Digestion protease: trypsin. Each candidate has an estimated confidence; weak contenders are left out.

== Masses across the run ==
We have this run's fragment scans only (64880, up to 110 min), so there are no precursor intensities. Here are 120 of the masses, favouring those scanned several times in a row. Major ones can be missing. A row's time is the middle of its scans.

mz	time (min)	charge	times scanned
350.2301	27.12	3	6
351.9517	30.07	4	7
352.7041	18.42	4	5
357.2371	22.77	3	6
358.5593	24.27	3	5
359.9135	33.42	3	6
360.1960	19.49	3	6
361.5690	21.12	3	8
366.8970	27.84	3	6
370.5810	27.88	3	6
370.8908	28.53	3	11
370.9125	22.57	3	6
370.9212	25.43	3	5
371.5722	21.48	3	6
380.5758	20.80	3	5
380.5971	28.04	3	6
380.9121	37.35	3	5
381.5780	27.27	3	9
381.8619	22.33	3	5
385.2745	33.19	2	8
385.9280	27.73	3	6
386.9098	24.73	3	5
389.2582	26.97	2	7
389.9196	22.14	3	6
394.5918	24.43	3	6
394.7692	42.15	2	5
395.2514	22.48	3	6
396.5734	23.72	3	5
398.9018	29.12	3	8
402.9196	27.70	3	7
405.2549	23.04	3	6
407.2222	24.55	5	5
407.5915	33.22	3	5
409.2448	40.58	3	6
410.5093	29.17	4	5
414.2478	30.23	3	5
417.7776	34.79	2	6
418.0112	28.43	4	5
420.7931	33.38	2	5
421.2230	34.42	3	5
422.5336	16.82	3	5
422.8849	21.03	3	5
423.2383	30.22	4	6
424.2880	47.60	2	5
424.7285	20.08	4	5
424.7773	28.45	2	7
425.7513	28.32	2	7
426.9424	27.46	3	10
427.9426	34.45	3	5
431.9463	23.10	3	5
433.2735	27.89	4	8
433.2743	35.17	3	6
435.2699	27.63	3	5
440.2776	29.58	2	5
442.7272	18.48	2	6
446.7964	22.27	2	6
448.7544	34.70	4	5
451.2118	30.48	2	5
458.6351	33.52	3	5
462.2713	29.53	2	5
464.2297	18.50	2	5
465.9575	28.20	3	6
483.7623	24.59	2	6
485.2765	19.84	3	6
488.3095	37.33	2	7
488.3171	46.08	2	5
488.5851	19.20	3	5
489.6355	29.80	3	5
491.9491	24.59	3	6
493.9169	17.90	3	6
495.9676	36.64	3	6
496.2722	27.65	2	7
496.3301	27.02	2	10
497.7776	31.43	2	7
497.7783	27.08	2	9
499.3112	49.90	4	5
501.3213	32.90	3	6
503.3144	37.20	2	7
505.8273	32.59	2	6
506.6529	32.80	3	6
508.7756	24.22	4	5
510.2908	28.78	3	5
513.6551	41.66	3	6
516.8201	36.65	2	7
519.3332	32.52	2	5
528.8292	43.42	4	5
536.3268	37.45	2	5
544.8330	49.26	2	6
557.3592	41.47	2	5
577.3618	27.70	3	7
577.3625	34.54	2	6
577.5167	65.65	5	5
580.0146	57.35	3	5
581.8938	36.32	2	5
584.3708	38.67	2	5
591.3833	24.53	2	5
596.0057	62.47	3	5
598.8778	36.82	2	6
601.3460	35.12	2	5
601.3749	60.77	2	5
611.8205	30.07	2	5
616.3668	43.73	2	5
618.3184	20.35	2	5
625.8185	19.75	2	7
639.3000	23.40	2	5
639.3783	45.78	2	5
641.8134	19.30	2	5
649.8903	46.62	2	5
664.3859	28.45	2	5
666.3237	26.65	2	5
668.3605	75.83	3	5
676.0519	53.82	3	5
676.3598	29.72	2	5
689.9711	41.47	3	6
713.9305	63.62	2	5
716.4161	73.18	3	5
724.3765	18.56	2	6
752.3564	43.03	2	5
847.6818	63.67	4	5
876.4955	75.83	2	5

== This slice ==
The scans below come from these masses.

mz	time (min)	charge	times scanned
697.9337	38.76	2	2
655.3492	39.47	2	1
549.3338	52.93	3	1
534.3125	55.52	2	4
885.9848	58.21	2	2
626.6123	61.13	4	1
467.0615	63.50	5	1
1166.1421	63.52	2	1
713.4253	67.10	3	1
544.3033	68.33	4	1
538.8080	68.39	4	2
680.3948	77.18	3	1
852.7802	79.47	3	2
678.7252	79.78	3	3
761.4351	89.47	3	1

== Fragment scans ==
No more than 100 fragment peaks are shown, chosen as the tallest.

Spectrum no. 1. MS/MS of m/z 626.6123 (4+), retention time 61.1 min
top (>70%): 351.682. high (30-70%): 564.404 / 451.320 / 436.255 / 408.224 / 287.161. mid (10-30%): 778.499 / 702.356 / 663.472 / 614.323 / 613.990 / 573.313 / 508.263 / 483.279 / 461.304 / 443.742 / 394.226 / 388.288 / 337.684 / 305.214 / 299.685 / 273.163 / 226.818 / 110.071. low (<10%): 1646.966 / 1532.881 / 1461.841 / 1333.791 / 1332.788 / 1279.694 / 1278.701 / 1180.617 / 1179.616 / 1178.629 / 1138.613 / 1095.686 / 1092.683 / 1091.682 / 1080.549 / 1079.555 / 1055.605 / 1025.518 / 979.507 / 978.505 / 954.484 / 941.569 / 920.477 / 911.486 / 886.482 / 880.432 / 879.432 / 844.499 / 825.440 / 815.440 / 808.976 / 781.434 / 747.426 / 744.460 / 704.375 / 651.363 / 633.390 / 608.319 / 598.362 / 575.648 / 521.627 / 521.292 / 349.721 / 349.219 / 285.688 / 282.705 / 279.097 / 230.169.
Interpretation: (tmtpro)-MHELAEK(tmtpro)NYDVIK(tmtpro) as its M+1 isotope
Estimated confidence: 99%
Not ruled out: nothing close
Marked peaks: 110.07 -> Imm-H, 279.10 -> internal-YD, 282.71 -> y2^2, 287.16 -> b2^2, 305.21 -> cleaved tag, 351.68 -> b3^2, 408.22 -> b4^2, 436.26 -> b1, 443.74 -> b5^2, 451.32 -> y1, 483.28 -> b7^3, 508.26 -> b6^2, 521.29 -> b8^3, 521.63 -> b8^3+i, 564.40 -> y2, 573.31 -> b2, 575.65 -> b9^3, 613.99 -> b10^3, 614.32 -> b10^3+i, 633.39 -> internal-AEK(tmtpro), 663.47 -> y3, 702.36 -> b3, 744.46 -> y7^2, 778.50 -> y4, 781.43 -> b8^2, 808.98 -> y8^2, 815.44 -> b4, 825.44 -> internal-K(tmtpro)NYD, 844.50 -> y9^2, 886.48 -> b5, 920.48 -> b10^2, 941.57 -> y5, 1055.61 -> y6

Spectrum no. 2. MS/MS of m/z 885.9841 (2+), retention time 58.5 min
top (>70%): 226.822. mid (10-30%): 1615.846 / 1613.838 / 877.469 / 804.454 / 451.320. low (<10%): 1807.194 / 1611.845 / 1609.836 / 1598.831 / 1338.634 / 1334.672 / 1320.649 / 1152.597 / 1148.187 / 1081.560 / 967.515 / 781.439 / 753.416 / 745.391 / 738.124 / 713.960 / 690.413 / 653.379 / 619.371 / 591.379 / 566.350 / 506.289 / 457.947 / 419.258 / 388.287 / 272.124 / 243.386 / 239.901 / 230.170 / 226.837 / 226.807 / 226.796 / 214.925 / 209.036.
Interpretation: (tmtpro)-NSLANWQSDK(tmtpro)
Estimated confidence: 99%
Not ruled out: nothing close
Marked peaks: 419.26 -> b1, 451.32 -> y1, 506.29 -> b2, 566.35 -> y2, 591.38 -> a3, 619.37 -> b3, 653.38 -> y3, 690.41 -> b4, 781.44 -> y4, 804.45 -> b5, 877.47 -> prec-NH3^2, 967.52 -> y5, 1081.56 -> y6, 1152.60 -> y7, 1320.65 -> b9

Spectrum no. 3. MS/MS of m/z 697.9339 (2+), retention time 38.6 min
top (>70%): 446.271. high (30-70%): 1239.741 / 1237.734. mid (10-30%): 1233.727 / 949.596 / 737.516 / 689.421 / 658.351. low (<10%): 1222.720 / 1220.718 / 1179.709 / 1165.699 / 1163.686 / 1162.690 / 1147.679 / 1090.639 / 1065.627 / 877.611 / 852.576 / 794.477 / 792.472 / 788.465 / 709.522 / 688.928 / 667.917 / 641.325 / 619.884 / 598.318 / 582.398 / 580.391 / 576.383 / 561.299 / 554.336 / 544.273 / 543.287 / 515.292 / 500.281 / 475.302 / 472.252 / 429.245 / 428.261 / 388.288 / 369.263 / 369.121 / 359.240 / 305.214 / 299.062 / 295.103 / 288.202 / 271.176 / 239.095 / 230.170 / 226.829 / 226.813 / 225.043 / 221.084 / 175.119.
Interpretation: (tmtpro)-K(tmtpro)GTPDLR
Estimated confidence: 30%
Not ruled out: nothing close
Marked peaks: 175.12 -> y1, 271.18 -> y2-NH3, 288.20 -> y2, 305.21 -> cleaved tag, 500.28 -> y4, 554.34 -> b5^2, 641.33 -> y6-NH3, 658.35 -> y6, 688.93 -> prec-H2O^2, 689.42 -> prec-NH3^2, 709.52 -> a1, 737.52 -> b1, 1090.64 -> b5-NH3

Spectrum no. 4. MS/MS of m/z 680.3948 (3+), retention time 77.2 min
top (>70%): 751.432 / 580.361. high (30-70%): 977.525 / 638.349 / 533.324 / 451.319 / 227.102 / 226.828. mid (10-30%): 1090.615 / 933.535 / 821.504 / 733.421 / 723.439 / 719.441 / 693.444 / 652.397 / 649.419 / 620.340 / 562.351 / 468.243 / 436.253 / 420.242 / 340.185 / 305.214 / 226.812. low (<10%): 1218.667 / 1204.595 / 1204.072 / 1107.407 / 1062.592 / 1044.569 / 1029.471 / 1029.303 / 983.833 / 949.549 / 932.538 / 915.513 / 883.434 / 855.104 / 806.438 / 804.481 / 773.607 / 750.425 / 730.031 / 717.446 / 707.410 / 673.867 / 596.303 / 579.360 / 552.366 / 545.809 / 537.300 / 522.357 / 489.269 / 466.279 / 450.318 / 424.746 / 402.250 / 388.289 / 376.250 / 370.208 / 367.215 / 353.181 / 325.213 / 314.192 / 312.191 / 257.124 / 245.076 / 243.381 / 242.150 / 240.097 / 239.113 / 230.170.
Interpretation: (tmtpro)-MTTLPEIQQIEK(tmtpro)
Estimated confidence: 99%
Not ruled out: nothing close
Marked peaks: 227.10 -> internal-PE, 242.15 -> internal-IQ, 257.12 -> internal-QQ, 305.21 -> cleaved tag, 312.19 -> internal-TLP, 340.19 -> internal-LPE, 370.21 -> internal-IQQ, 402.25 -> y4-H2O^2, 436.25 -> b1, 451.32 -> y1, 466.28 -> y5-H2O^2, 468.24 -> internal-PEIQ, 537.30 -> b2, 562.35 -> y2-H2O, 580.36 -> y2, 596.30 -> internal-PEIQQ, 620.34 -> b3-H2O, 638.35 -> b3, 693.44 -> y3, 723.44 -> a4, 733.42 -> b4-H2O, 751.43 -> b4, 804.48 -> y4-NH3, 821.50 -> y4, 932.54 -> y5-NH3, 977.53 -> b6, 1090.62 -> b7, 1218.67 -> b8

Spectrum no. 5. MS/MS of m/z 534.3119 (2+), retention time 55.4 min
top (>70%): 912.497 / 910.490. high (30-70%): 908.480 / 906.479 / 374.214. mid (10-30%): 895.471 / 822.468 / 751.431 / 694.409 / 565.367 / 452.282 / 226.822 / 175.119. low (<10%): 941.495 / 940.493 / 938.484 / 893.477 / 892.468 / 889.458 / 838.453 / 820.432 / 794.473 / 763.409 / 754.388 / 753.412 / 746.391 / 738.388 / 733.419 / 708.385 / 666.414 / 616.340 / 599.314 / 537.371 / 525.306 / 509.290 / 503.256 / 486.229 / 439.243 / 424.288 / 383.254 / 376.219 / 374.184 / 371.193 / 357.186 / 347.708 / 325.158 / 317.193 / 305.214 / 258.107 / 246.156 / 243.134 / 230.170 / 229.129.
Interpretation: (tmtpro)-FLEGAAR
Estimated confidence: 99%
Not ruled out: nothing close
Marked peaks: 175.12 -> y1, 229.13 -> y2-NH3, 246.16 -> y2, 258.11 -> internal-EGA, 305.21 -> cleaved tag, 317.19 -> y3, 357.19 -> y4-NH3, 371.19 -> internal-LEGA, 374.21 -> y4, 424.29 -> a1, 452.28 -> b1, 486.23 -> y5-NH3, 503.26 -> y5, 525.31 -> prec-H2O^2, 537.37 -> a2, 565.37 -> b2, 599.31 -> y6-NH3, 616.34 -> y6, 666.41 -> a3, 694.41 -> b3, 733.42 -> b4-H2O, 751.43 -> b4, 794.47 -> a5, 822.47 -> b5

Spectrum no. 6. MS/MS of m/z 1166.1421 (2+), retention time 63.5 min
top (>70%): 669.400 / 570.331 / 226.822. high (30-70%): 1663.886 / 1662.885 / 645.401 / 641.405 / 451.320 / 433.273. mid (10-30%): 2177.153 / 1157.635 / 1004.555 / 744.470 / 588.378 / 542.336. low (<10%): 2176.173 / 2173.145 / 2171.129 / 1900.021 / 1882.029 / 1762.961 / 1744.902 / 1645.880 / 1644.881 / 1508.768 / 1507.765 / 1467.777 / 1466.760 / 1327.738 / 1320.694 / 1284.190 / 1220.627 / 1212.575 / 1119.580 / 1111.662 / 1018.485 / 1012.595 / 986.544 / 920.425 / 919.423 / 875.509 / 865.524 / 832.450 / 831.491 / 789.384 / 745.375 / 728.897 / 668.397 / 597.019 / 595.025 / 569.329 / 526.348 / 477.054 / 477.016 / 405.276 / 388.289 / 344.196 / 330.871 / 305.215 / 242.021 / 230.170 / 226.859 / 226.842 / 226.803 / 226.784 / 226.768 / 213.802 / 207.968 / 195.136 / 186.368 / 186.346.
Interpretation: (tmtpro)-QHVPVFVTDEMVGHK(tmtpro)
Estimated confidence: 99%
Not ruled out: nothing close
Marked peaks: 305.22 -> cleaved tag, 344.20 -> internal-PVF, 405.28 -> a1, 433.27 -> b1, 451.32 -> y1, 542.34 -> a2, 570.33 -> b2, 588.38 -> y2, 641.41 -> a3, 645.40 -> y3, 669.40 -> b3, 728.90 -> b10^2, 744.47 -> y4, 865.52 -> b5, 875.51 -> y5, 986.54 -> y6-H2O, 1004.56 -> y6, 1012.60 -> b6, 1111.66 -> b7, 1119.58 -> y7, 1157.64 -> prec-NH3^2, 1220.63 -> y8, 1327.74 -> b9, 1466.76 -> y10, 1644.88 -> y12-H2O, 1645.88 -> y12-H2O+i, 1662.89 -> y12, 1663.89 -> y12+i

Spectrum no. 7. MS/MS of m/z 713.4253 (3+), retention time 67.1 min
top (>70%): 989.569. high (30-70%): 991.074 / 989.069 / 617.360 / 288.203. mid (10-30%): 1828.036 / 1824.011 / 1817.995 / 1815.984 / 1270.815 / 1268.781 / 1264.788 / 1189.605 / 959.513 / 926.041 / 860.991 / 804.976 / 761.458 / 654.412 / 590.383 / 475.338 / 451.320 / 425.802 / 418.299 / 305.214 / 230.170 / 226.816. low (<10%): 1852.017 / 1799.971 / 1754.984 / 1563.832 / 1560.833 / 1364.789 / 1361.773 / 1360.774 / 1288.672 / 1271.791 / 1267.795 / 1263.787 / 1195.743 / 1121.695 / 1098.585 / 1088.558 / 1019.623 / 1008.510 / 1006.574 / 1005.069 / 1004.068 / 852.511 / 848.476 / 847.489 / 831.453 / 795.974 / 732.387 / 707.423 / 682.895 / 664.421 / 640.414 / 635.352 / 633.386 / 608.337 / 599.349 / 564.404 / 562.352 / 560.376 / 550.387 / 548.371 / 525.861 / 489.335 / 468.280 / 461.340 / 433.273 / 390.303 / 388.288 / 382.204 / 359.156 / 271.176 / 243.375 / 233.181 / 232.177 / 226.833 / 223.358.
Interpretation: (tmtpro)-IK(tmtpro)VTEQVDSIEIR
Estimated confidence: 99%
Not ruled out: nothing close
Marked peaks: 271.18 -> y2-NH3, 288.20 -> y2, 305.21 -> cleaved tag, 359.16 -> internal-TEQ, 390.30 -> a1, 418.30 -> b1, 425.80 -> b2^2, 475.34 -> b3^2, 525.86 -> b4^2, 590.38 -> b5^2, 599.35 -> y5-H2O, 617.36 -> y5, 654.41 -> b6^2, 707.42 -> prec-H2O^3, 732.39 -> y6, 761.46 -> b8^2, 795.97 -> b9-H2O^2, 804.98 -> b9^2, 831.45 -> y7, 852.51 -> b10-H2O^2, 860.99 -> y12^2, 926.04 -> b11^2, 959.51 -> y8, 1088.56 -> y9, 1189.61 -> y10, 1288.67 -> y11

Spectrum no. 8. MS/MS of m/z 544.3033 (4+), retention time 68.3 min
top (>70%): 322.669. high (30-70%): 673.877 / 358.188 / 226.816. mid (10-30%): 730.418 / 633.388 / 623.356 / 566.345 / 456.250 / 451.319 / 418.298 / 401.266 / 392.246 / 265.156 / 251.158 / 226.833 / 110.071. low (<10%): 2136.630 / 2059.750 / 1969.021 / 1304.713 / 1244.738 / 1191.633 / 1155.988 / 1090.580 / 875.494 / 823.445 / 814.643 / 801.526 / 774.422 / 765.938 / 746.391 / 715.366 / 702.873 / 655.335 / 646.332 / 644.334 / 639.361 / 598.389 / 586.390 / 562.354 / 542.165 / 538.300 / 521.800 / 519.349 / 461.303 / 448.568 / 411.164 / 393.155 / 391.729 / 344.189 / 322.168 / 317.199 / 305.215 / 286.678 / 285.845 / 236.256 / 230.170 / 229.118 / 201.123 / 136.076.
Interpretation: (tmtpro)-SHDALTAVTSLSVDK(tmtpro) + a sodium ion in place of a proton (+21.982 Da) (site open)
Estimated confidence: 90%
Not ruled out: nothing close
Marked peaks: 110.07 -> Imm-H, 201.12 -> internal-VT, 265.16 -> b2^2, 305.22 -> cleaved tag, 322.67 -> b3^2, 358.19 -> b4^2, 392.25 -> b1, 451.32 -> y1, 456.25 -> b6-H2O^2, 538.30 -> y7^2, 623.36 -> y9^2, 644.33 -> b3, 673.88 -> y10^2, 715.37 -> b4, 730.42 -> y11^2, 765.94 -> y12^2, 774.42 -> y4, 823.45 -> y13^2

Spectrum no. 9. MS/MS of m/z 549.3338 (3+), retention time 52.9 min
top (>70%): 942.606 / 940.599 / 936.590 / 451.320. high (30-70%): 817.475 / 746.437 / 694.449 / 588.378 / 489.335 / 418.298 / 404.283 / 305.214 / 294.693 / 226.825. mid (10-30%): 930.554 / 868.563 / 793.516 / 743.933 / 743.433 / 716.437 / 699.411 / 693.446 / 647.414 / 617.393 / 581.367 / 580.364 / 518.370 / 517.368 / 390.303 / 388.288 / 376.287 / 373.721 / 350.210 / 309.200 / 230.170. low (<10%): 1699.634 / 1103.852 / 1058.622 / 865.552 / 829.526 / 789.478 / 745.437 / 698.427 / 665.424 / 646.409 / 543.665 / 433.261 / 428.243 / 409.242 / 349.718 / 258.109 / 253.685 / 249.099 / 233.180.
Interpretation: (tmtpro)-IAQEALQHK(tmtpro)
Estimated confidence: 99%
Not ruled out: nothing close
Marked peaks: 294.69 -> y2^2, 305.21 -> cleaved tag, 350.21 -> y3-NH3^2, 390.30 -> a1, 418.30 -> b1, 451.32 -> y1, 489.34 -> b2, 588.38 -> y2, 617.39 -> b3, 698.43 -> y3-H2O, 699.41 -> y3-NH3, 716.44 -> y3, 746.44 -> b4, 789.48 -> a5, 817.48 -> b5, 829.53 -> y4, 930.55 -> b6, 1058.62 -> b7

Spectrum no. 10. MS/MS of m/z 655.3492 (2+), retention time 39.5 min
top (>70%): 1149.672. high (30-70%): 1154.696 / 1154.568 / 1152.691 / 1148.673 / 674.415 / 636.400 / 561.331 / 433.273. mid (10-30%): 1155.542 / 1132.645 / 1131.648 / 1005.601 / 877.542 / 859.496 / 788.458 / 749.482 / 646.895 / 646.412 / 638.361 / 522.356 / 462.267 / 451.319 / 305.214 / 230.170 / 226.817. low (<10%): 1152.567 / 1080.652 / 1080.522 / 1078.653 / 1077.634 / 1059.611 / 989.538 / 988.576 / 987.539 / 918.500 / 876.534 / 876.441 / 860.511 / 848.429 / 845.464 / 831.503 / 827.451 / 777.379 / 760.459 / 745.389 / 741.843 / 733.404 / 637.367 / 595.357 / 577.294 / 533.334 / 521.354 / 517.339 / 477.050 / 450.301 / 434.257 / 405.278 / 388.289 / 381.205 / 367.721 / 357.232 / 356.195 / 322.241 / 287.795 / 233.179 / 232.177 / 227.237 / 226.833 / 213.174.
Interpretation: (tmtpro)-EVAEDSSLR
Estimated confidence: 90%
Not ruled out: nothing close
Marked peaks: 305.21 -> cleaved tag, 434.26 -> b1, 462.27 -> y4, 577.29 -> y5, 733.40 -> b4, 777.38 -> y7, 848.43 -> b5, 876.44 -> y8

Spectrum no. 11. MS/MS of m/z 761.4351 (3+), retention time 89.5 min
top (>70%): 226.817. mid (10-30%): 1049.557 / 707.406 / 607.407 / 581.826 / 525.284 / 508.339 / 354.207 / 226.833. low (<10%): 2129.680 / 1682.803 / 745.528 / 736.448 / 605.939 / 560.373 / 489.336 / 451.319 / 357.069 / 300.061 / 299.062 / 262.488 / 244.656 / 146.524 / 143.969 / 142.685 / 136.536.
Interpretation: (tmtpro)-AIAM(ox)INDIIAEAEVGK(tmtpro)
Estimated confidence: 99%
Not ruled out: nothing close
Marked peaks: 451.32 -> y1, 489.34 -> b2, 508.34 -> y2, 560.37 -> b3, 607.41 -> y3, 707.41 -> b4, 736.45 -> y4, 1049.56 -> b7

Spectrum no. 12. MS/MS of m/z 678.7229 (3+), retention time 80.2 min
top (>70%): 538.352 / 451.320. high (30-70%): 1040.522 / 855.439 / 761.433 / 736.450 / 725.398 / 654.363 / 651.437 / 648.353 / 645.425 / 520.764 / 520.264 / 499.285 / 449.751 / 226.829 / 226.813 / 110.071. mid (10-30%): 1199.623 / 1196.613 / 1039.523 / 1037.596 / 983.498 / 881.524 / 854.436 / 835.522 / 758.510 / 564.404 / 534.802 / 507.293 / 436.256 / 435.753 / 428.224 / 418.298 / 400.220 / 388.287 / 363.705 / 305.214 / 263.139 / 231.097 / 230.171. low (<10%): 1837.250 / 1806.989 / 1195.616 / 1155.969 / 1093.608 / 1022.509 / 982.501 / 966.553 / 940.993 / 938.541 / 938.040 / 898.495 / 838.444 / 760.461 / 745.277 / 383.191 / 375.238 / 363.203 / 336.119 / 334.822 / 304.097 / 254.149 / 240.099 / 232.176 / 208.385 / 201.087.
Interpretation: (tmtpro)-LDN(deam)LHVAMVGDLK(tmtpro)
Estimated confidence: 98%
Not ruled out: nothing close
Marked peaks: 110.07 -> Imm-H, 305.21 -> cleaved tag, 418.30 -> b1, 449.75 -> b5^2, 451.32 -> y1, 499.29 -> b6^2, 534.80 -> b7^2, 564.40 -> y2, 648.35 -> b3, 736.45 -> y4, 761.43 -> b4, 835.52 -> y5, 898.50 -> b5, 966.55 -> y6, 1037.60 -> y7

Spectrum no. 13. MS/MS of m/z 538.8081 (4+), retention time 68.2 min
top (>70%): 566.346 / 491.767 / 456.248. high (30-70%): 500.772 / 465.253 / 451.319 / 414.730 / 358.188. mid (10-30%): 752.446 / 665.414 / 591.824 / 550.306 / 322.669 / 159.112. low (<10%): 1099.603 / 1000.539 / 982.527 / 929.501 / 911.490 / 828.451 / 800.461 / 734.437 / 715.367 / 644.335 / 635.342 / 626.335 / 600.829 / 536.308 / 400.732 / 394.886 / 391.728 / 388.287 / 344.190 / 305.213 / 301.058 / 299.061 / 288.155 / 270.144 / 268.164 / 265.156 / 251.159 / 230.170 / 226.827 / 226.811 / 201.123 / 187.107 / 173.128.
Relative to scan 8, this peptide measures about 21.98 Da lighter. Recurring here: scan 8's b2^2, b3, b3^2, b4, b4^2 and y1. Shifted by that mass: that scan's y4 to 752.45.
Interpretation: (tmtpro)-SHDALTAVTSLSVDK(tmtpro)
Estimated confidence: 99%
Not ruled out: nothing close
Marked peaks: 159.11 -> internal-SV-CO, 173.13 -> internal-VT-CO, 187.11 -> internal-SV, 201.12 -> internal-VT, 265.16 -> b2^2, 270.14 -> internal-VTS-H2O, 288.16 -> internal-VTS, 305.21 -> cleaved tag, 322.67 -> b3^2, 358.19 -> b4^2, 414.73 -> b5^2, 451.32 -> y1, 456.25 -> b6-H2O^2, 465.25 -> b6^2, 491.77 -> b7-H2O^2, 500.77 -> b7^2, 550.31 -> b8^2, 566.35 -> y2, 591.82 -> b9-H2O^2, 600.83 -> b9^2, 635.34 -> b10-H2O^2, 644.34 -> b3, 665.41 -> y3, 715.37 -> b4, 734.44 -> y4-H2O, 752.45 -> y4, 800.46 -> a5, 828.45 -> b5, 911.49 -> b6-H2O, 929.50 -> b6, 982.53 -> b7-H2O, 1000.54 -> b7, 1099.60 -> b8

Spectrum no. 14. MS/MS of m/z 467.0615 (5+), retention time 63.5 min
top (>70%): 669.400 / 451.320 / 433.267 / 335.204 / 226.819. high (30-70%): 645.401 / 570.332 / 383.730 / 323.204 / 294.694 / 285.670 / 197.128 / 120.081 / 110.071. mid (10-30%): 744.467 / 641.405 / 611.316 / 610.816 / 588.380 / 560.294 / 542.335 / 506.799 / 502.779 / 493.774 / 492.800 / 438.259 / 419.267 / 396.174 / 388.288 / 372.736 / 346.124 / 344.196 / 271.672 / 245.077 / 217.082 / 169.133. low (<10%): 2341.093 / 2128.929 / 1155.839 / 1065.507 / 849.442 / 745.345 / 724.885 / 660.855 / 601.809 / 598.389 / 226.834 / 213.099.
The same neutral mass as scan 6, at another charge and at about the same time. Recurring here: scan 6's b2, b3, y1, y2, y3 and y4.
Interpretation: (tmtpro)-QHVPVFVTDEMVGHK(tmtpro)
Estimated confidence: 99%
Not ruled out: nothing close
Marked peaks: 110.07 -> Imm-H, 120.08 -> Imm-F, 169.13 -> internal-VP-CO, 197.13 -> internal-VP, 217.08 -> internal-TD, 245.08 -> internal-DE, 285.67 -> b2^2, 294.69 -> y2^2, 323.20 -> y3^2, 335.20 -> b3^2, 344.20 -> internal-PVF, 346.12 -> internal-TDE, 372.74 -> y4^2, 383.73 -> b4^2, 438.26 -> y5^2, 451.32 -> y1, 493.77 -> y6-H2O^2, 502.78 -> y6^2, 506.80 -> b6^2, 542.34 -> a2, 560.29 -> y7^2, 570.33 -> b2, 588.38 -> y2, 601.81 -> y8-H2O^2, 610.82 -> y8^2, 611.32 -> y8^2+i, 641.41 -> a3, 645.40 -> y3, 669.40 -> b3, 724.89 -> y10-H2O^2, 744.47 -> y4

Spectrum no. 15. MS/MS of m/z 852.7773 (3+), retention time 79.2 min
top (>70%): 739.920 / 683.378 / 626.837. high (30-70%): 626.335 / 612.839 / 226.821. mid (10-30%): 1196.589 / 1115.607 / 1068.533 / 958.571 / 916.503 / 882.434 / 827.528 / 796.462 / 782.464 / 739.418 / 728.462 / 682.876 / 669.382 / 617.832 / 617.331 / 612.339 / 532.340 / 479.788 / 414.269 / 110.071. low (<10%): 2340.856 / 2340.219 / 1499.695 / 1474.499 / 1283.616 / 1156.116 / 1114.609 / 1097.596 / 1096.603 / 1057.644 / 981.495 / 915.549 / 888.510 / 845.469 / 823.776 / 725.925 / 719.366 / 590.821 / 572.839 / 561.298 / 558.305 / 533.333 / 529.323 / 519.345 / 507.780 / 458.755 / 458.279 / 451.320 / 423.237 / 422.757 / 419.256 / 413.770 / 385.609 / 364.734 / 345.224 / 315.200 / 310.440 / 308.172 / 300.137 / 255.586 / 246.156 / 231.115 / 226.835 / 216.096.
Interpretation: (tmtpro)-NIPVVMVSESGASVYSASEVAR
Estimated confidence: 99%
Not ruled out: nothing close
Marked peaks: 216.10 -> internal-SGA, 246.16 -> y2, 345.22 -> y3, 419.26 -> b1, 532.34 -> b2, 561.30 -> y5, 719.37 -> y7, 728.46 -> b4, 827.53 -> b5, 882.43 -> y8, 958.57 -> b6, 981.50 -> y9, 1057.64 -> b7, 1068.53 -> y10, 1196.59 -> y12, 1283.62 -> y13, 1499.70 -> y15

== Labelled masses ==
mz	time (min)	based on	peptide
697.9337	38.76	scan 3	(tmtpro)-K(tmtpro)GTPDLR (only a guess)
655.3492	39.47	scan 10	(tmtpro)-EVAEDSSLR
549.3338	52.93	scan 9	(tmtpro)-IAQEALQHK(tmtpro)
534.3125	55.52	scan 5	(tmtpro)-FLEGAAR
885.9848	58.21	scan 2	(tmtpro)-NSLANWQSDK(tmtpro)
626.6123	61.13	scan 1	(tmtpro)-MHELAEK(tmtpro)NYDVIK(tmtpro) as its M+1 isotope
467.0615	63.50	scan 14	(tmtpro)-QHVPVFVTDEMVGHK(tmtpro)
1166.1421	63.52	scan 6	(tmtpro)-QHVPVFVTDEMVGHK(tmtpro)
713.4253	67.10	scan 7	(tmtpro)-IK(tmtpro)VTEQVDSIEIR
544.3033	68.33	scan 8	(tmtpro)-SHDALTAVTSLSVDK(tmtpro) and a sodium ion in place of a proton (+21.982 Da), position not fixed by the fragments
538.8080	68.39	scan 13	(tmtpro)-SHDALTAVTSLSVDK(tmtpro)
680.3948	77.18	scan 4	(tmtpro)-MTTLPEIQQIEK(tmtpro)
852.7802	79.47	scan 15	(tmtpro)-NIPVVMVSESGASVYSASEVAR
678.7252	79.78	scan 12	(tmtpro)-LDN(deam)LHVAMVGDLK(tmtpro)
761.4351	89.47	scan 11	(tmtpro)-AIAM(ox)INDIIAEAEVGK(tmtpro)